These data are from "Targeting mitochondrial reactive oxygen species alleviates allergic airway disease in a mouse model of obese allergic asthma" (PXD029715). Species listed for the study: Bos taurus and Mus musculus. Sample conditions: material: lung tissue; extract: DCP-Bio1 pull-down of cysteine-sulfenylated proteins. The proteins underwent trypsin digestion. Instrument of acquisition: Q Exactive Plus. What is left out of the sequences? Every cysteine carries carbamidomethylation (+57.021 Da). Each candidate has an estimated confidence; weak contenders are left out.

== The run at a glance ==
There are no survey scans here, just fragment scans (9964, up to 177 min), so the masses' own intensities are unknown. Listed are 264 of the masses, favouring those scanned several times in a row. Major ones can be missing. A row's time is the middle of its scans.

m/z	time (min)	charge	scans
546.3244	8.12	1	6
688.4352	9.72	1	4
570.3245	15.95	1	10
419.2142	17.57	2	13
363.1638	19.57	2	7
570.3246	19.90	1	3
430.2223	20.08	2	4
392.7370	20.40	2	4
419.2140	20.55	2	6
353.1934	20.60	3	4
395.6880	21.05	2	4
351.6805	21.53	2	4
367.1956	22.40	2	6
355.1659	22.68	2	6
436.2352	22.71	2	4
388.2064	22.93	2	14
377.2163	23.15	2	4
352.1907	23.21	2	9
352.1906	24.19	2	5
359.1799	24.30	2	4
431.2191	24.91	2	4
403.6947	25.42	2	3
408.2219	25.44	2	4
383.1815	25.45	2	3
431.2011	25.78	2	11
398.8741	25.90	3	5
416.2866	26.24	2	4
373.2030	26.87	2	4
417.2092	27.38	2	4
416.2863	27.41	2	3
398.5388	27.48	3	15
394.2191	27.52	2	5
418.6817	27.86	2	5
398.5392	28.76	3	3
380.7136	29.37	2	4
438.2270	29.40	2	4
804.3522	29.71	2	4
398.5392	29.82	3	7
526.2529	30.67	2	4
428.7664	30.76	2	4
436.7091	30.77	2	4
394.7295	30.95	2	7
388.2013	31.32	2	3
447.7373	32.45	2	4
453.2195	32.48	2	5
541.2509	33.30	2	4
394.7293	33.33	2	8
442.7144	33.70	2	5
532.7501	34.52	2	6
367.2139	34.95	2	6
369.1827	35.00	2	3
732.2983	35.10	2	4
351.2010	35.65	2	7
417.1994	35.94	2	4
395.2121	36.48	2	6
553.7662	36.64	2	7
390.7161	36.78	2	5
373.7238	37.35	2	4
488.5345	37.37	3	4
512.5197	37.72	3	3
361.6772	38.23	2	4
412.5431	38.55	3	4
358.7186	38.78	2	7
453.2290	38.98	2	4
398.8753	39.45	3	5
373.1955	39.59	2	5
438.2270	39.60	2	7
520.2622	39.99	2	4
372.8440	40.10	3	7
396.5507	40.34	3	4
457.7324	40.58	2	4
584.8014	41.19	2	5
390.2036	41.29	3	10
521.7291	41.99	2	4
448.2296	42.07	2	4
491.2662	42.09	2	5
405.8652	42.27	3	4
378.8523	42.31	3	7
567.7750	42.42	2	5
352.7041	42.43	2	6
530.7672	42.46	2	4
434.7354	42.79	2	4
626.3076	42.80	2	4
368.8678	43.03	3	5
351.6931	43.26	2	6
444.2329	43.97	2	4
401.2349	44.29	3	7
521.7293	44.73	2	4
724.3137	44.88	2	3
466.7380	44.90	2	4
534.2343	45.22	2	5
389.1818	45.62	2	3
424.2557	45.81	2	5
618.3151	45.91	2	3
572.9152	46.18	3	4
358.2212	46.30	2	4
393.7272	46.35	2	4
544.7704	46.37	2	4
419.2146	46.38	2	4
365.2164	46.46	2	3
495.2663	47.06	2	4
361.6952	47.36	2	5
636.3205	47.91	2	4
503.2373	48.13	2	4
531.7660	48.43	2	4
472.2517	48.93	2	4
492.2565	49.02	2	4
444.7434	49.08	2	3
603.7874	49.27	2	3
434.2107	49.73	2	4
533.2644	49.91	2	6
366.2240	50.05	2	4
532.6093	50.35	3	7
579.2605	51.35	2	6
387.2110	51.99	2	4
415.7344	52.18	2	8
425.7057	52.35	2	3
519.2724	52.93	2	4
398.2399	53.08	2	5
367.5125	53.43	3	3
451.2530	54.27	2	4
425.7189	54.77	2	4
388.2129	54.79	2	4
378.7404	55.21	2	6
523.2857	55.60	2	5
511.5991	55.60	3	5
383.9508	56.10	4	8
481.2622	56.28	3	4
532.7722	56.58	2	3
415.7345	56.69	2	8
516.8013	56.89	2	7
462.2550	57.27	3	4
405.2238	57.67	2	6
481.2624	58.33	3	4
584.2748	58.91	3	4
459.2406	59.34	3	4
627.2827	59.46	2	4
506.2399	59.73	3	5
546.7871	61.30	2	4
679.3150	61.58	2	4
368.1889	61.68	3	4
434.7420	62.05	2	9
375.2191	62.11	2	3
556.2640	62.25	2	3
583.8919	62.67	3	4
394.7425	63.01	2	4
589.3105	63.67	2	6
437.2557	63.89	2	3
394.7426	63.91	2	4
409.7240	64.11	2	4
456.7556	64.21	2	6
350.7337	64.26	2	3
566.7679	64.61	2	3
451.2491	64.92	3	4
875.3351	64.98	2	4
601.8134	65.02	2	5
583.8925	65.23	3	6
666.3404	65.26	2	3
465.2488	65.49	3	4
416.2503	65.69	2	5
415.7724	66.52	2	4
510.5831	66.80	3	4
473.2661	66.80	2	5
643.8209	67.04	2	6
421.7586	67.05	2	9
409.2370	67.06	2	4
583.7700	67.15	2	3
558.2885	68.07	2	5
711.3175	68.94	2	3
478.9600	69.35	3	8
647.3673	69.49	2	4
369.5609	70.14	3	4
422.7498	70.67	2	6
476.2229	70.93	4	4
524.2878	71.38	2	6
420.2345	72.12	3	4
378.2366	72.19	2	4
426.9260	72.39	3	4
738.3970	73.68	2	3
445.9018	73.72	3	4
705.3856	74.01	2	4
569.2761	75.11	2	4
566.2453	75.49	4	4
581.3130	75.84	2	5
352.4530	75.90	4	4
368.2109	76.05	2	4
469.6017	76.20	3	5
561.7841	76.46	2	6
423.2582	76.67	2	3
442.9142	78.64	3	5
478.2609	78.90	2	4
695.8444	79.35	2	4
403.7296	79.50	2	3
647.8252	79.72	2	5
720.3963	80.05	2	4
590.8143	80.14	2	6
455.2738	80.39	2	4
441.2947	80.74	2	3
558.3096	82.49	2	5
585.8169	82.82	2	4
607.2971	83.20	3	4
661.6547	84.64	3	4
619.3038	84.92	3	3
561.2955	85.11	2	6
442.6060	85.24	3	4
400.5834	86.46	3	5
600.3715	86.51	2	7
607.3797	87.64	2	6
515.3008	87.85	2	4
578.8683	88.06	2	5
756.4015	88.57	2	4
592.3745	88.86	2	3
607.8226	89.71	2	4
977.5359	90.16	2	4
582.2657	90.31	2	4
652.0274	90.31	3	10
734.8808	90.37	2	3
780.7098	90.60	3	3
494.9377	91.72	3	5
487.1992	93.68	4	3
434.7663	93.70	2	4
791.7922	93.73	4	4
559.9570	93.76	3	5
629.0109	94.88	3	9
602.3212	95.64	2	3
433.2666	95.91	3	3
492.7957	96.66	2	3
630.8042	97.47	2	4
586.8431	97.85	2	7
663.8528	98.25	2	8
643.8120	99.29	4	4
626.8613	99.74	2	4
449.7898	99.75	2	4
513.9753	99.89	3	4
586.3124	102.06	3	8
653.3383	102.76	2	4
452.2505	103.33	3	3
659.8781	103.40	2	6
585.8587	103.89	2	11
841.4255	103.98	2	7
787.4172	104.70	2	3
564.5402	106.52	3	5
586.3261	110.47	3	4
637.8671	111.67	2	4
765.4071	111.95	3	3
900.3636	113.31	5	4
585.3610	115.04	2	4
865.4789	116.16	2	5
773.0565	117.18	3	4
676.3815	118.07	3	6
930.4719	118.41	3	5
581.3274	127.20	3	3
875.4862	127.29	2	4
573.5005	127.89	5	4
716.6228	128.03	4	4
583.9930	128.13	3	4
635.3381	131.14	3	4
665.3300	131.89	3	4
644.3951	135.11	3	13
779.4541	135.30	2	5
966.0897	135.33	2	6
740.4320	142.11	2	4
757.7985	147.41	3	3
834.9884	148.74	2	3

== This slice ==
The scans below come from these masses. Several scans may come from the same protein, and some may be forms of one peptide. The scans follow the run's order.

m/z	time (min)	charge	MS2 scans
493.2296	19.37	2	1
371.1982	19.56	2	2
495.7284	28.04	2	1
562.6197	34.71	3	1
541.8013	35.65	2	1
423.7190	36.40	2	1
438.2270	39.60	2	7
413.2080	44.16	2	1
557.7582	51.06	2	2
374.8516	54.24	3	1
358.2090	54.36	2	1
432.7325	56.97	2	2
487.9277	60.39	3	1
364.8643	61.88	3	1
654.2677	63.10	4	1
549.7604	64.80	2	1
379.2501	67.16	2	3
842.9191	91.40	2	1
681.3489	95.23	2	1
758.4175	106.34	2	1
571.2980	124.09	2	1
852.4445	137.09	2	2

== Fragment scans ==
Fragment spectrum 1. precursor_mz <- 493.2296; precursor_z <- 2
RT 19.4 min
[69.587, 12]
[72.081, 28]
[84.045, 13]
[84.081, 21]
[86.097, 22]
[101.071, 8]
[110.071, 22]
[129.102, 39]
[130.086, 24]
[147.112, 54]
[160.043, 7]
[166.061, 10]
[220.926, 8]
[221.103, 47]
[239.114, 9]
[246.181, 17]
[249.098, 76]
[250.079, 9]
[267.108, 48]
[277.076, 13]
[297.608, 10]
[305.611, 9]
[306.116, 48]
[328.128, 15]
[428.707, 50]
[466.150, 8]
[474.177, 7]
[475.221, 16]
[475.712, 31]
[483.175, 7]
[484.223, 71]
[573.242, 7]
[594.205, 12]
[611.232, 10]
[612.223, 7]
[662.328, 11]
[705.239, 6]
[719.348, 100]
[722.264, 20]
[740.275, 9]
Peptide call: EHGCQQVK
Conf.: 99%
Other candidates: -
Matched peaks:
- imm. V, 72.081
- imm. E-18, 84.045
- imm. K-17, 84.081
- imm. Q, 101.071
- imm. H, 110.071
- y1-18, 129.102
- y1-17, 130.086
- y1, 147.112
- a2, 239.114
- y2, 246.181
- b2-18, 249.098
- b2, 267.108
- b5-18^2+, 297.608
- b3-18, 306.116
- y7^2+, 428.707
- b4-18, 466.150
- int GCQQ, 474.177
- int HGCQ, 483.175
- p-18^2+, 484.223
- b5-18, 594.205
- b5, 612.223
- y5, 662.328
- y6, 719.348
- b6-18, 722.264
- b6, 740.275

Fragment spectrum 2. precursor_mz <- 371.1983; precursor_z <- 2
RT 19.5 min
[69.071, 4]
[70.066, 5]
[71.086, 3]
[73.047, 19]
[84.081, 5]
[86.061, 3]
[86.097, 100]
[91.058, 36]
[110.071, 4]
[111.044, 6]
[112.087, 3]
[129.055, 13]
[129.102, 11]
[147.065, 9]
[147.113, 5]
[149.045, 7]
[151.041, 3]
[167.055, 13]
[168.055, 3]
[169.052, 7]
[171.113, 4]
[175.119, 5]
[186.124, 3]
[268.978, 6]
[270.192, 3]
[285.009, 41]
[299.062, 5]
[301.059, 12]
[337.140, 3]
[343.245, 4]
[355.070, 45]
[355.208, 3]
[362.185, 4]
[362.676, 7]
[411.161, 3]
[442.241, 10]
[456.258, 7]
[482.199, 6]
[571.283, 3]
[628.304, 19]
Peptide call: IGDTHAK
Conf.: 95%
Other candidates: -
Matched peaks:
- imm. K-17, 84.081
- imm. L/I, 86.097
- imm. H, 110.071
- y1-18, 129.102
- y1, 147.113
- b2, 171.113
- y3, 355.208
- int GDTH, 411.161
- y4, 456.258
- y5, 571.283
- y6, 628.304

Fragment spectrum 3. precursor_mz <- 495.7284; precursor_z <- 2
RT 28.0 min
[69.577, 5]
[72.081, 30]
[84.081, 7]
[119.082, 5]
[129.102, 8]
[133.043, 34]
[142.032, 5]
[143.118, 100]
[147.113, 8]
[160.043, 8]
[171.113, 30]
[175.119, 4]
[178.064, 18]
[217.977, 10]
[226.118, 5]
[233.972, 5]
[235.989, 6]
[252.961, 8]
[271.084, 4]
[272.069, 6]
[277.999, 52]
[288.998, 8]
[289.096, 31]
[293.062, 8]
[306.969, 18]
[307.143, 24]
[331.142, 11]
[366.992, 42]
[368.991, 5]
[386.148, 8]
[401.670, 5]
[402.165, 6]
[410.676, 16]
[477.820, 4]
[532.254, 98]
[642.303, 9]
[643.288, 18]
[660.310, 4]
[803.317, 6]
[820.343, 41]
Peptide call: AVCQPQCK
Conf.: 99%
Other candidates: -
Matched peaks:
- imm. V, 72.081
- imm. K-17, 84.081
- y1-18, 129.102
- imm. C(cam), 133.043
- a2, 143.118
- y1, 147.113
- b2, 171.113
- int QP, 226.118
- int CQ, 289.096
- y2, 307.143
- b3, 331.142
- int CQP, 386.148
- y6-17^2+, 402.165
- y6^2+, 410.676
- y4, 532.254
- y5-17, 643.288
- y5, 660.310
- y6-17, 803.317
- y6, 820.343

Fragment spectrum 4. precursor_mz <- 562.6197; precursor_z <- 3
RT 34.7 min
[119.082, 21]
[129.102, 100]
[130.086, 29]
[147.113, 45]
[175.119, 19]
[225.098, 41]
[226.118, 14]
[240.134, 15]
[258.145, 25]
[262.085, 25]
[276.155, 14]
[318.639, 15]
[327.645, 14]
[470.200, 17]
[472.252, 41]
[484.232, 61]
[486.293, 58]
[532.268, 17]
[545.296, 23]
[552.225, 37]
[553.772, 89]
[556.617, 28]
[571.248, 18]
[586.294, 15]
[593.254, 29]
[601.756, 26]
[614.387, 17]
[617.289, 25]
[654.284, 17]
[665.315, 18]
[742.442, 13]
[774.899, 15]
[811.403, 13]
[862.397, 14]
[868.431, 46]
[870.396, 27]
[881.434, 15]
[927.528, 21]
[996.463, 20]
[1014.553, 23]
Peptide call: HSSSATTSGQQKPLEK
Conf.: 99%
Other candidates: -
Matched peaks:
- y1-18, 129.102
- y1-17, 130.086
- y1, 147.113
- b2, 225.098
- y2-18, 258.145
- y2, 276.155
- b7-18^2+, 327.645
- b5, 470.200
- y4, 486.293
- p-18^3+, 556.617
- b6, 571.248
- y5, 614.387
- b7-18, 654.284
- y6, 742.442
- y15^2+, 774.899
- y8, 927.528
- y9, 1014.553

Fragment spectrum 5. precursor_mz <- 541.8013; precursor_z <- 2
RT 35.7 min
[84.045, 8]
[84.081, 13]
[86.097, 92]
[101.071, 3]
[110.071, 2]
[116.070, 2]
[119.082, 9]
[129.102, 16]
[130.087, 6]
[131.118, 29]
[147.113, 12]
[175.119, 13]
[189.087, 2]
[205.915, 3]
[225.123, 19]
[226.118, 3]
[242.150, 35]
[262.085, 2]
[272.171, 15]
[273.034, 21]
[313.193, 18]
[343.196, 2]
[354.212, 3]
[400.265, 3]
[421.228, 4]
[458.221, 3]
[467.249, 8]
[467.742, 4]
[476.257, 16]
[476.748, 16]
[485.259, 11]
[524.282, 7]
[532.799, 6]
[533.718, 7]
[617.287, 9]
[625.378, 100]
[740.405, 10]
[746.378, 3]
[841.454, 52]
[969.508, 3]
Peptide call: IQTDPQKPR
Conf.: 99%
Other candidates: -
Matched peaks:
- imm. Q-17, 84.045
- imm. K-17, 84.081
- imm. L/I, 86.097
- imm. Q, 101.071
- y1, 175.119
- b2-17, 225.123
- int PQ, 226.118
- b2, 242.150
- y2, 272.171
- y5^2+, 313.193
- b3, 343.196
- int PQK, 354.212
- y3, 400.265
- y7^2+, 421.228
- b4, 458.221
- y8-18^2+, 476.257
- y8-17^2+, 476.748
- y8^2+, 485.259
- p-18^2+, 532.799
- y5, 625.378
- y6, 740.405
- y7, 841.454
- y8, 969.508

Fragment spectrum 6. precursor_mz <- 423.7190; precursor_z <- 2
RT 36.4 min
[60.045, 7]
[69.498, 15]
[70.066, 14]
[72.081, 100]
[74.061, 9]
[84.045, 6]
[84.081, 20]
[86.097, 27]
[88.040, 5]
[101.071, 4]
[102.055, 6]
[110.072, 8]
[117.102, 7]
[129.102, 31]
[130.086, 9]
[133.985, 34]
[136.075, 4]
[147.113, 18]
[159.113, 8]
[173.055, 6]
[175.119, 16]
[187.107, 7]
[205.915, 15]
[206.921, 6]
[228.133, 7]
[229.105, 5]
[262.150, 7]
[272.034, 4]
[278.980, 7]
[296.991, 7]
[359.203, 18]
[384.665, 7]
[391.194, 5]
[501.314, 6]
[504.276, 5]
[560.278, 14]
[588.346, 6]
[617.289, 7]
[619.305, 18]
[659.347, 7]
Peptide call: VQDLESR
Conf.: 98%
Other candidates: -
Matched peaks:
- imm. S, 60.045
- imm. V, 72.081
- imm. E-18, 84.045
- imm. L/I, 86.097
- imm. D, 88.040
- imm. Q, 101.071
- imm. E, 102.055
- y1, 175.119
- b2, 228.133
- y2, 262.150
- y3, 391.194
- y4, 504.276
- y5, 619.305

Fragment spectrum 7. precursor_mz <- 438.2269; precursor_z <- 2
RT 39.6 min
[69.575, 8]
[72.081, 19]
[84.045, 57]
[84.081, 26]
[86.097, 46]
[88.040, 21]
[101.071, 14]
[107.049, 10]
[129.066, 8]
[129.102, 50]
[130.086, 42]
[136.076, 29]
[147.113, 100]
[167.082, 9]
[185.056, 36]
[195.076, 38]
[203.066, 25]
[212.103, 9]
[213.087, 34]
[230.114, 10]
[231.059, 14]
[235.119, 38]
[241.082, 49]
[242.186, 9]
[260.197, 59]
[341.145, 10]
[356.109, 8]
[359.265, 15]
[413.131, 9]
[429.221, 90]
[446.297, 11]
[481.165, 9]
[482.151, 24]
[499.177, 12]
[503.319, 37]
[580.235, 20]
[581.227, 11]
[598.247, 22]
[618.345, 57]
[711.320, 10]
Peptide call: QEDGSVLK
Conf.: 99%
Other candidates: -
Matched peaks:
- imm. V, 72.081
- imm. E-18, 84.045
- imm. K-17, 84.081
- imm. L/I, 86.097
- imm. D, 88.040
- a1, 101.071
- y1-18, 129.102
- y1-17, 130.086
- y1, 147.113
- a2, 230.114
- b2-17, 241.082
- y2-18, 242.186
- y2, 260.197
- b3-17, 356.109
- y3, 359.265
- b4-17, 413.131
- p-18^2+, 429.221
- y4, 446.297
- b5-18, 499.177
- y5, 503.319
- b6-18, 598.247
- y6, 618.345

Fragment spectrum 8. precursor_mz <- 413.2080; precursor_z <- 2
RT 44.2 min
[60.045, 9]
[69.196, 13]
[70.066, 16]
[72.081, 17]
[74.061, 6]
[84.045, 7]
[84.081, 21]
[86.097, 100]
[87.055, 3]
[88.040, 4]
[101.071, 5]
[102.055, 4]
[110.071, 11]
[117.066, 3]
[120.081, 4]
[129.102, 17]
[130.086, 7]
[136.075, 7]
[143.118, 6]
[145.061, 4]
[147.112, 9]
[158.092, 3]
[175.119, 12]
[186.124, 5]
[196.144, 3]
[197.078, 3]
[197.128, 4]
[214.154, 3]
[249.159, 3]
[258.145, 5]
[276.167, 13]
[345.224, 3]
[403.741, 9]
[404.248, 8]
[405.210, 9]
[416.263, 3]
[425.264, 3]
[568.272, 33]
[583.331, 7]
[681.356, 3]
Peptide call: SGIYETR
Conf.: 99%
Other candidates: -
Matched peaks:
- a1, 60.045
- imm. T, 74.061
- imm. E-18, 84.045
- imm. L/I, 86.097
- imm. E, 102.055
- a2, 117.066
- imm. Y, 136.075
- b2, 145.061
- y1-17, 158.092
- y1, 175.119
- b3, 258.145
- y2, 276.167
- y3, 405.210
- y4, 568.272
- y5, 681.356

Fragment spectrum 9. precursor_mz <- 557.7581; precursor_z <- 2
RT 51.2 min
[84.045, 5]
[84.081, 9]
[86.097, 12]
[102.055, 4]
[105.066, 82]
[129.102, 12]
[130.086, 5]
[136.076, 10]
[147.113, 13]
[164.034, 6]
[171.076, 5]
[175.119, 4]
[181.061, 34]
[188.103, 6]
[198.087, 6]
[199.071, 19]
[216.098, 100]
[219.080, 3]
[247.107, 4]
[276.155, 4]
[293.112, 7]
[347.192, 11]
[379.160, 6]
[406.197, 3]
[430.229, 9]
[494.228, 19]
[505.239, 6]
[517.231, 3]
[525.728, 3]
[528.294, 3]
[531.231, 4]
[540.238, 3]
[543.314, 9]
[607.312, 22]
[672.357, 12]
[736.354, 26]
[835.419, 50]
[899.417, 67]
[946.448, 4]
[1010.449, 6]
Peptide call: SQYEIM[+15.9949]AEK
Conf.: 99%
Other candidates: -
Matched peaks:
- imm. E-18, 84.045
- imm. K-17, 84.081
- imm. L/I, 86.097
- imm. E, 102.055
- y1-18, 129.102
- y1-17, 130.086
- imm. Y, 136.076
- y1, 147.113
- a2, 188.103
- b2-18, 198.087
- b2-17, 199.071
- b2, 216.098
- int M[+15.9949]A, 219.080
- y2, 276.155
- int YE, 293.112
- y3, 347.192
- b3, 379.160
- int YEI, 406.197
- y4-64, 430.229
- y4, 494.228
- y8-18^2+, 505.239
- y5-64, 543.314
- y5, 607.312
- y6-64, 672.357
- y6, 736.354
- y7-64, 835.419
- y7, 899.417
- y8-17, 1010.449

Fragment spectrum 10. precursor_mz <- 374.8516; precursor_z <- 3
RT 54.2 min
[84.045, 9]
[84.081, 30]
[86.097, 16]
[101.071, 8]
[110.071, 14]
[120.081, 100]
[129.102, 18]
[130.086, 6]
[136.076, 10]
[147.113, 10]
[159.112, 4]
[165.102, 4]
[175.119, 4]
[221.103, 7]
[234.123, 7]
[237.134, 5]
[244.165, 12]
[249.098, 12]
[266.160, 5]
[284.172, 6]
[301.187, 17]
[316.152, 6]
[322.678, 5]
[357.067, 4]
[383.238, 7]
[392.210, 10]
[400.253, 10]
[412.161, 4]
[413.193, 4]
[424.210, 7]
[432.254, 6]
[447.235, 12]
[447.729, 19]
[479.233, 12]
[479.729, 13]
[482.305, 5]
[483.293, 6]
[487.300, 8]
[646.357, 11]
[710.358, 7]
Peptide call: FQHYM[+15.9949]VGPK
Conf.: 99%
Other candidates: -
Matched peaks:
- imm. Q-17, 84.045
- imm. K-17, 84.081
- imm. Q, 101.071
- imm. H, 110.071
- imm. F, 120.081
- y1-18, 129.102
- y1-17, 130.086
- imm. Y, 136.076
- y1, 147.113
- y2, 244.165
- y3, 301.187
- y7-64^2+, 392.210
- y4, 400.253
- b3, 413.193
- y7^2+, 424.210
- y8-17^2+, 479.729
- y5-64, 483.293
- y6-64, 646.357
- y6, 710.358

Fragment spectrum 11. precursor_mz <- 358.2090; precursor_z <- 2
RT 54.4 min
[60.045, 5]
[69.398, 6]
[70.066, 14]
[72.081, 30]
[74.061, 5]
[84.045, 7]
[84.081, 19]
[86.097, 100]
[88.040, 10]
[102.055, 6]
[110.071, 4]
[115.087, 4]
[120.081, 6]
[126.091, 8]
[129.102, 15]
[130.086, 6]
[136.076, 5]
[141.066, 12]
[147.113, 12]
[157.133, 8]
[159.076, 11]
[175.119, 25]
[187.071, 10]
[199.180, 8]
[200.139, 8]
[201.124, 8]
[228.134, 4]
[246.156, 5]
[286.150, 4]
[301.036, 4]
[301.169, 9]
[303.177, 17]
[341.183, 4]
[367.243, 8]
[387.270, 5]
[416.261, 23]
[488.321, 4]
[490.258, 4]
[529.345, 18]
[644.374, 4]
Peptide call: ADIAGLR
Conf.: 45%
Other candidates: ADLAGLR, probability 45%
Matched peaks for the first candidate:
- imm. L/I, 86.097
- imm. D, 88.040
- a2, 159.076
- y1, 175.119
- b2, 187.071
- y4, 416.261
- y5, 529.345
- y6, 644.374

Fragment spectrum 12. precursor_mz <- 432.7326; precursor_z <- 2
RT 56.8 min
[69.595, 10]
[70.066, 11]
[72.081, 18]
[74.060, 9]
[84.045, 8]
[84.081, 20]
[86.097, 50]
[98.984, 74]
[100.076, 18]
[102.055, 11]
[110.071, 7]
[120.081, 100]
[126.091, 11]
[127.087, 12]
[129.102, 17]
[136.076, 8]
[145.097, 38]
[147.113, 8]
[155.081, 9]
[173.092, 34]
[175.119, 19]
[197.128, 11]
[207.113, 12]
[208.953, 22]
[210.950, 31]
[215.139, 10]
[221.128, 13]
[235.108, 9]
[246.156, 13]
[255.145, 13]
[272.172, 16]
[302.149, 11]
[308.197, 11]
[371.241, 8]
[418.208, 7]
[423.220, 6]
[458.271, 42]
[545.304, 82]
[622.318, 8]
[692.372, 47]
Peptide call: ATFSSVPR
Conf.: 99%
Other candidates: -
Matched peaks:
- imm. P, 70.066
- imm. V, 72.081
- imm. T, 74.060
- imm. F, 120.081
- a2, 145.097
- b2-18, 155.081
- b2, 173.092
- y1, 175.119
- int VP, 197.128
- int FS-28, 207.113
- y4-17^2+, 221.128
- int FS, 235.108
- y2-17, 255.145
- y2, 272.172
- b3-18, 302.149
- y3, 371.241
- y4, 458.271
- y5, 545.304
- y6, 692.372

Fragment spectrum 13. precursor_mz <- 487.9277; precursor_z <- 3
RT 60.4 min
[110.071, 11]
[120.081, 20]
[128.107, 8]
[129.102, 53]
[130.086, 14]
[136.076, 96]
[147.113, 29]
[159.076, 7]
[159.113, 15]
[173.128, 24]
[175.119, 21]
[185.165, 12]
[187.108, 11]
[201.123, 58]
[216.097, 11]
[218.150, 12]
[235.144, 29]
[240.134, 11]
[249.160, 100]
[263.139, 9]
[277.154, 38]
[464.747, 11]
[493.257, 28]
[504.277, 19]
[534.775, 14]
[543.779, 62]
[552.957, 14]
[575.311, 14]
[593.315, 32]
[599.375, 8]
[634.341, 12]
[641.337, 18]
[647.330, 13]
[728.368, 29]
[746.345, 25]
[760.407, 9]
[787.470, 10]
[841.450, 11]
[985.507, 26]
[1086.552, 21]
Peptide call: IYVTGSLSHSAQAK
Conf.: 99%
Other candidates: -
Matched peaks:
- imm. H, 110.071
- y1-18, 129.102
- y1-17, 130.086
- imm. Y, 136.076
- y1, 147.113
- int TG, 159.076
- y2-17, 201.123
- y2, 218.150
- int YV-28, 235.144
- a2, 249.160
- int YV, 263.139
- b2, 277.154
- y9^2+, 464.747
- y10^2+, 493.257
- y5, 504.277
- y11-18^2+, 534.775
- y11^2+, 543.779
- y12^2+, 593.315
- y6, 641.337
- y7, 728.368
- y8, 841.450
- y10, 985.507
- y11, 1086.552

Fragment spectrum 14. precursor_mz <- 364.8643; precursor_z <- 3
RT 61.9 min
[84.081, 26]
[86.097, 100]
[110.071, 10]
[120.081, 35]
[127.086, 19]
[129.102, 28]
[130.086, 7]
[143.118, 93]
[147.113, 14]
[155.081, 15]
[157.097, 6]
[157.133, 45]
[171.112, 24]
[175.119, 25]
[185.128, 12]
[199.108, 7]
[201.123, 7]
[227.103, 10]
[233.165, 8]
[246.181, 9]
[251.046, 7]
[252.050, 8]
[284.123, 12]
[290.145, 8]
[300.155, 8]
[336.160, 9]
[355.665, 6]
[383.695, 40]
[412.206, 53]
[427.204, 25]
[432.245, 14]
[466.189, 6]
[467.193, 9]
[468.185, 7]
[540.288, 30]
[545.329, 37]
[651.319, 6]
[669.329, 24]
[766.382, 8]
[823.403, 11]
Peptide call: GLVGPELHDR
Conf.: 99%
Other candidates: -
Matched peaks:
- imm. L/I, 86.097
- imm. H, 110.071
- int GP-28, 127.086
- int VG-28, 129.102
- a2, 143.118
- int GP, 155.081
- int VG, 157.097
- b2, 171.112
- y1, 175.119
- int PE-28, 199.108
- int PE, 227.103
- int GPE, 284.123
- y2, 290.145
- y6^2+, 383.695
- y7^2+, 412.206
- y3, 427.204
- y4, 540.288
- y5-18, 651.319
- y5, 669.329
- y6, 766.382
- y7, 823.403

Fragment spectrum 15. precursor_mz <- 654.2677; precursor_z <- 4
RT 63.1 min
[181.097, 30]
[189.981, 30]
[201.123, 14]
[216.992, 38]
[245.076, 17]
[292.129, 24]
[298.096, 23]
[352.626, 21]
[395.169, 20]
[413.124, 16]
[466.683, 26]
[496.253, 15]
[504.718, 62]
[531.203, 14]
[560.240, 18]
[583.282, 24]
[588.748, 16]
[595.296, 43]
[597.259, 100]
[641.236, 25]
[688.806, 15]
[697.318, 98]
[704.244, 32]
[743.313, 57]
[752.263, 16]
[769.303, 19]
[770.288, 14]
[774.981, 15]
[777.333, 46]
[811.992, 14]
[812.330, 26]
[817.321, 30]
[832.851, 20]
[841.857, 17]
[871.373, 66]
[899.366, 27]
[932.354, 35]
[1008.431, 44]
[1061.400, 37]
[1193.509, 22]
Peptide call: YQCHDIDECSLGQHQCSSYAR
Conf.: 99%
Other candidates: -
Matched peaks:
- int SL, 201.123
- int DE, 245.076
- b2, 292.129
- int CH, 298.096
- b5^2+, 352.626
- int CHD, 413.124
- b7^2+, 466.683
- y4, 496.253
- y8^2+, 504.718
- b8^2+, 531.203
- y9-17^2+, 560.240
- y5, 583.282
- y10-17^2+, 588.748
- y10^2+, 597.259
- y12-17^2+, 688.806
- y12^2+, 697.318
- b5, 704.244
- y6, 743.313
- y19^3+, 774.981
- y13^2+, 777.333
- y14-18^2+, 832.851
- y14^2+, 841.857
- y7, 871.373
- y15^2+, 899.366
- b7, 932.354
- y8, 1008.431
- b8, 1061.400
- y10, 1193.509

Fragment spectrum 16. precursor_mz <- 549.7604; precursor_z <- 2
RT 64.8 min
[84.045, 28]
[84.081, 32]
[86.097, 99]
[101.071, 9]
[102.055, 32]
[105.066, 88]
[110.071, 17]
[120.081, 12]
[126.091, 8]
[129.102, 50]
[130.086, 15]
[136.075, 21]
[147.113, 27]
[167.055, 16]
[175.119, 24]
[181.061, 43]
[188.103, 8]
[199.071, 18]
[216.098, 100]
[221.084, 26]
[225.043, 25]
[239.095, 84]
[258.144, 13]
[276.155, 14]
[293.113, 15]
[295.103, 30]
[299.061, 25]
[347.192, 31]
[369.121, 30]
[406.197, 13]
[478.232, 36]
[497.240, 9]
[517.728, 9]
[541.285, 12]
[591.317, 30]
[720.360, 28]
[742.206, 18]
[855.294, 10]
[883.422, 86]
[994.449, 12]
Against scan 9, the neutral mass is about 16.00 Da lighter. The peaks in common include scan 9's b2, y1, y2 and y3. Moved by the same mass: scan 9's y4 to 478.232, y5 to 591.317, y6 to 720.360, y7 to 883.422.
Peptide call: SQYEIMAEK
Conf.: 99%
Other candidates: -
Matched peaks:
- imm. E-18, 84.045
- imm. K-17, 84.081
- imm. L/I, 86.097
- imm. Q, 101.071
- imm. E, 102.055
- y1-18, 129.102
- y1-17, 130.086
- imm. Y, 136.075
- y1, 147.113
- a2, 188.103
- b2-17, 199.071
- b2, 216.098
- y2-18, 258.144
- y2, 276.155
- int YE, 293.113
- y3, 347.192
- int YEI, 406.197
- y4, 478.232
- y8-18^2+, 497.240
- y5, 591.317
- y6, 720.360
- y7, 883.422
- y8-17, 994.449

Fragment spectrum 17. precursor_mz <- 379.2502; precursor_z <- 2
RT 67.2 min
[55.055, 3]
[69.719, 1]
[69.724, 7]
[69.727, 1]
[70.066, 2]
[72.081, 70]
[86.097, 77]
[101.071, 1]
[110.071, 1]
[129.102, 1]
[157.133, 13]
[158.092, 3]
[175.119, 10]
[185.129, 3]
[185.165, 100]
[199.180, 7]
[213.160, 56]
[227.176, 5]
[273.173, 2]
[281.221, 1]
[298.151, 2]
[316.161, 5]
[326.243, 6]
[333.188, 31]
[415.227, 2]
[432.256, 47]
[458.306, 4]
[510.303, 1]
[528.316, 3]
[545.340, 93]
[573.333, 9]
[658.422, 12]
Peptide call: VLIVTGR
Conf.: 90%
Other candidates: -
Matched peaks:
- imm. V, 72.081
- imm. L/I, 86.097
- y1-17, 158.092
- y1, 175.119
- a2, 185.165
- int LI-28, 199.180
- b2, 213.160
- int LI, 227.176
- y5^2+, 273.173
- y3-17, 316.161
- b3, 326.243
- y3, 333.188
- y4-17, 415.227
- y4, 432.256
- y5-17, 528.316
- y5, 545.340
- y6, 658.422

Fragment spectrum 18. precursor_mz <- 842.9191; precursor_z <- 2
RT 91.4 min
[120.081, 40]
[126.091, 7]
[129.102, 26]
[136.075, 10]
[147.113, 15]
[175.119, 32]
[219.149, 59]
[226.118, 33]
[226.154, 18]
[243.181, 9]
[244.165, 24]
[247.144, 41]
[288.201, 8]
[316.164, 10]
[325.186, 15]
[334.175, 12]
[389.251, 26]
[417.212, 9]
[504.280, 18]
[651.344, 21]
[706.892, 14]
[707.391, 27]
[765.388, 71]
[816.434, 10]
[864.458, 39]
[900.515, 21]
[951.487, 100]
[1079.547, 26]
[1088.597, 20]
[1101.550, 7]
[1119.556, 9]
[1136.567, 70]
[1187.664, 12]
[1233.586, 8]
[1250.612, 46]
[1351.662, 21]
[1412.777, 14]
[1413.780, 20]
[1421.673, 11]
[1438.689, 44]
Peptide call: VFSTNGQSVNFDTIR
Conf.: 99%
Other candidates: -
Matched peaks:
- imm. F, 120.081
- y1, 175.119
- a2, 219.149
- b2, 247.144
- y2, 288.201
- b3-18, 316.164
- b3, 334.175
- y3, 389.251
- b4-18, 417.212
- y4, 504.280
- y5, 651.344
- y6, 765.388
- y7, 864.458
- y8, 951.487
- y9, 1079.547
- y10, 1136.567
- y11-17, 1233.586
- y11, 1250.612
- y12, 1351.662
- y13-17, 1421.673
- y13, 1438.689

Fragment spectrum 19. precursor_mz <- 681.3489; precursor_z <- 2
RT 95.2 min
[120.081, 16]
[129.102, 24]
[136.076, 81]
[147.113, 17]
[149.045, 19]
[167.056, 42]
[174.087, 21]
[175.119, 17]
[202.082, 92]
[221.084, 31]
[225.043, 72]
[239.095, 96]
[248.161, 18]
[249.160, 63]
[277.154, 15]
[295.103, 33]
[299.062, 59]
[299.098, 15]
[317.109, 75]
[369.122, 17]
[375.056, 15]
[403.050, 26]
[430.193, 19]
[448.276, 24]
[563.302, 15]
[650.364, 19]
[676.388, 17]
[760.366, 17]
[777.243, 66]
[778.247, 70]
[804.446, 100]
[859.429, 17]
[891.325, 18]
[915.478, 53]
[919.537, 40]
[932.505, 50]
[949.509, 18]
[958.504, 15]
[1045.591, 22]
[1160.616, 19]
Peptide call: NSDIQGALDSITK
Conf.: 99%
Other candidates: -
Matched peaks:
- y1-18, 129.102
- y1, 147.113
- a2, 174.087
- b2, 202.082
- y2, 248.161
- b3-18, 299.098
- b3, 317.109
- b4, 430.193
- y4, 448.276
- y5, 563.302
- y6, 676.388
- y8, 804.446
- y9-17, 915.478
- y9, 932.505
- y10, 1045.591
- y11, 1160.616

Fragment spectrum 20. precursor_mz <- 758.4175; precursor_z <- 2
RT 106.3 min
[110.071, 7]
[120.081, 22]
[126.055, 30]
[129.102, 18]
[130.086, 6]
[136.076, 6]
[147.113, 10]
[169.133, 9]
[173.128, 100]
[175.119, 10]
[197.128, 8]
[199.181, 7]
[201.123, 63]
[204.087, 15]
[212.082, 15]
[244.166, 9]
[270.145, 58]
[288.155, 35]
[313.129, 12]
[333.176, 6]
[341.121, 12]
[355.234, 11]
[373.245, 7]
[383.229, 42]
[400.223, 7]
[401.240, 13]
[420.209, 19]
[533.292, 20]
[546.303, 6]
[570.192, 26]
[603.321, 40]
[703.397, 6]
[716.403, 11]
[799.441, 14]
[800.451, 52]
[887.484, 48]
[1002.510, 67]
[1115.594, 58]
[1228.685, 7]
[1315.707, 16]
Peptide call: SISIIDSPGILSGEK
Conf.: 99%
Other candidates: -
Matched peaks:
- y1-18, 129.102
- y1-17, 130.086
- y1, 147.113
- a2, 173.128
- b2, 201.123
- b3-18, 270.145
- b3, 288.155
- y3, 333.176
- a4, 373.245
- b4-18, 383.229
- b4, 401.240
- y4, 420.209
- y5, 533.292
- y7, 703.397
- y8, 800.451
- y9, 887.484
- y10, 1002.510
- y11, 1115.594
- y12, 1228.685
- y13, 1315.707

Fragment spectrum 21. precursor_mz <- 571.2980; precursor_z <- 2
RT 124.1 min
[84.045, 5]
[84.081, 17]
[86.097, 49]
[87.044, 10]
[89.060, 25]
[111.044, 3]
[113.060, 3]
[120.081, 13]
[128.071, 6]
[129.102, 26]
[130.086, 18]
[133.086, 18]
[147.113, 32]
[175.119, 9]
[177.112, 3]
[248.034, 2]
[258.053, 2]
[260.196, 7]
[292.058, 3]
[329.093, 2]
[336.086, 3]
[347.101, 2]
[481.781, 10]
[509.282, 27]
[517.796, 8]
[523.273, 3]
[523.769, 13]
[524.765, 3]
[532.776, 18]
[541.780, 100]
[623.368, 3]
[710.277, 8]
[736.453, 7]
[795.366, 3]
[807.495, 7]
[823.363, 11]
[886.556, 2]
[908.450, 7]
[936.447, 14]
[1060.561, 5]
Peptide call: no reliable match

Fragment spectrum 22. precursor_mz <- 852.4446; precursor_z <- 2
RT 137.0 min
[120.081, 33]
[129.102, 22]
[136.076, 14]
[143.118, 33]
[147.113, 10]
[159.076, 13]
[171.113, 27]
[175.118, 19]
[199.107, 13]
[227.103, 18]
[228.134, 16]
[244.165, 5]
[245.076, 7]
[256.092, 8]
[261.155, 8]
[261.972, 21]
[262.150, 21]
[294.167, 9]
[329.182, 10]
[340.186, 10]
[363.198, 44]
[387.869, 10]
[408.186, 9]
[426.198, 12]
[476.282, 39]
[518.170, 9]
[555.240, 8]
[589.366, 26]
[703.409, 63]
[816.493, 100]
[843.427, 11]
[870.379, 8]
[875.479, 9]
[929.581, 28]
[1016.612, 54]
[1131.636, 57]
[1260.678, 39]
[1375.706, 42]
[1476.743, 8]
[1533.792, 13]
Peptide call: GLGTDEDSILNLLTSR
Conf.: 99%
Other candidates: -
Matched peaks:
- a2, 143.118
- int GT, 159.076
- b2, 171.113
- y1, 175.118
- b3, 228.134
- int DE, 245.076
- y2, 262.150
- b4, 329.182
- y3, 363.198
- b5-18, 426.198
- y4, 476.282
- b6-18, 555.240
- y5, 589.366
- y6, 703.409
- y7, 816.493
- b9-18, 870.379
- y8, 929.581
- y9, 1016.612
- y10, 1131.636
- y11, 1260.678
- y12, 1375.706
- y13, 1476.743

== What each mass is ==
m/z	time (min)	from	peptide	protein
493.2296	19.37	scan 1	EHGCQQVK	Tgm2
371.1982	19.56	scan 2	IGDTHAK	Sod3
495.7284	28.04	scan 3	AVCQPQCK	a variant or close relative of Npnt
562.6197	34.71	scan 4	HSSSATTSGQQKPLEK	Synm
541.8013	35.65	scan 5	IQTDPQKPR	Npnt
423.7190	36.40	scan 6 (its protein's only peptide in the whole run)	VQDLESR	Gulp1 (rests on one peptide)
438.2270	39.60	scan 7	QEDGSVLK	Tgm2
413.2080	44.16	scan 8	SGIYETR	Ap2m1
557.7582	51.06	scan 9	SQYEIM[+15.9949]AEK	Krt19 (or a close relative)
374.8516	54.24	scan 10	FQHYM[+15.9949]VGPK	Inmt
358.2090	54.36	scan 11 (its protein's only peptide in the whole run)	ADIAGLR (I or L uncertain)	Heg1 (rests on one peptide)
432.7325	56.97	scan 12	ATFSSVPR	Hspg2
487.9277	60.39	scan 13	IYVTGSLSHSAQAK	Vtn
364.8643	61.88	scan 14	GLVGPELHDR	Plec
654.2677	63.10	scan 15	YQCHDIDECSLGQHQCSSYAR	Npnt
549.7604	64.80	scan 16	SQYEIMAEK	Krt19 (or a close relative)
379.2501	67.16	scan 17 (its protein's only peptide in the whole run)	VLIVTGR	SEMA5B (rests on one peptide)
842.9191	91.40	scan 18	VFSTNGQSVNFDTIR	Sftpa1
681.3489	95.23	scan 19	NSDIQGALDSITK	Lamb1
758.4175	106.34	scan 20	SISIIDSPGILSGEK	Ehd4
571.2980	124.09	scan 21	unlabelled	-
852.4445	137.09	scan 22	GLGTDEDSILNLLTSR	Anxa5

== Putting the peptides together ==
- Scans 1 and 7: 2 peptides of Protein-glutamine gamma-glutamyltransferase 2 (Tgm2, P21981). These scans cover residues 266-273 and 407-414 of its 686 residues.
- Scans 3, 5 and 15: 3 peptides of Nephronectin (Npnt, Q91V88) or of its close relatives.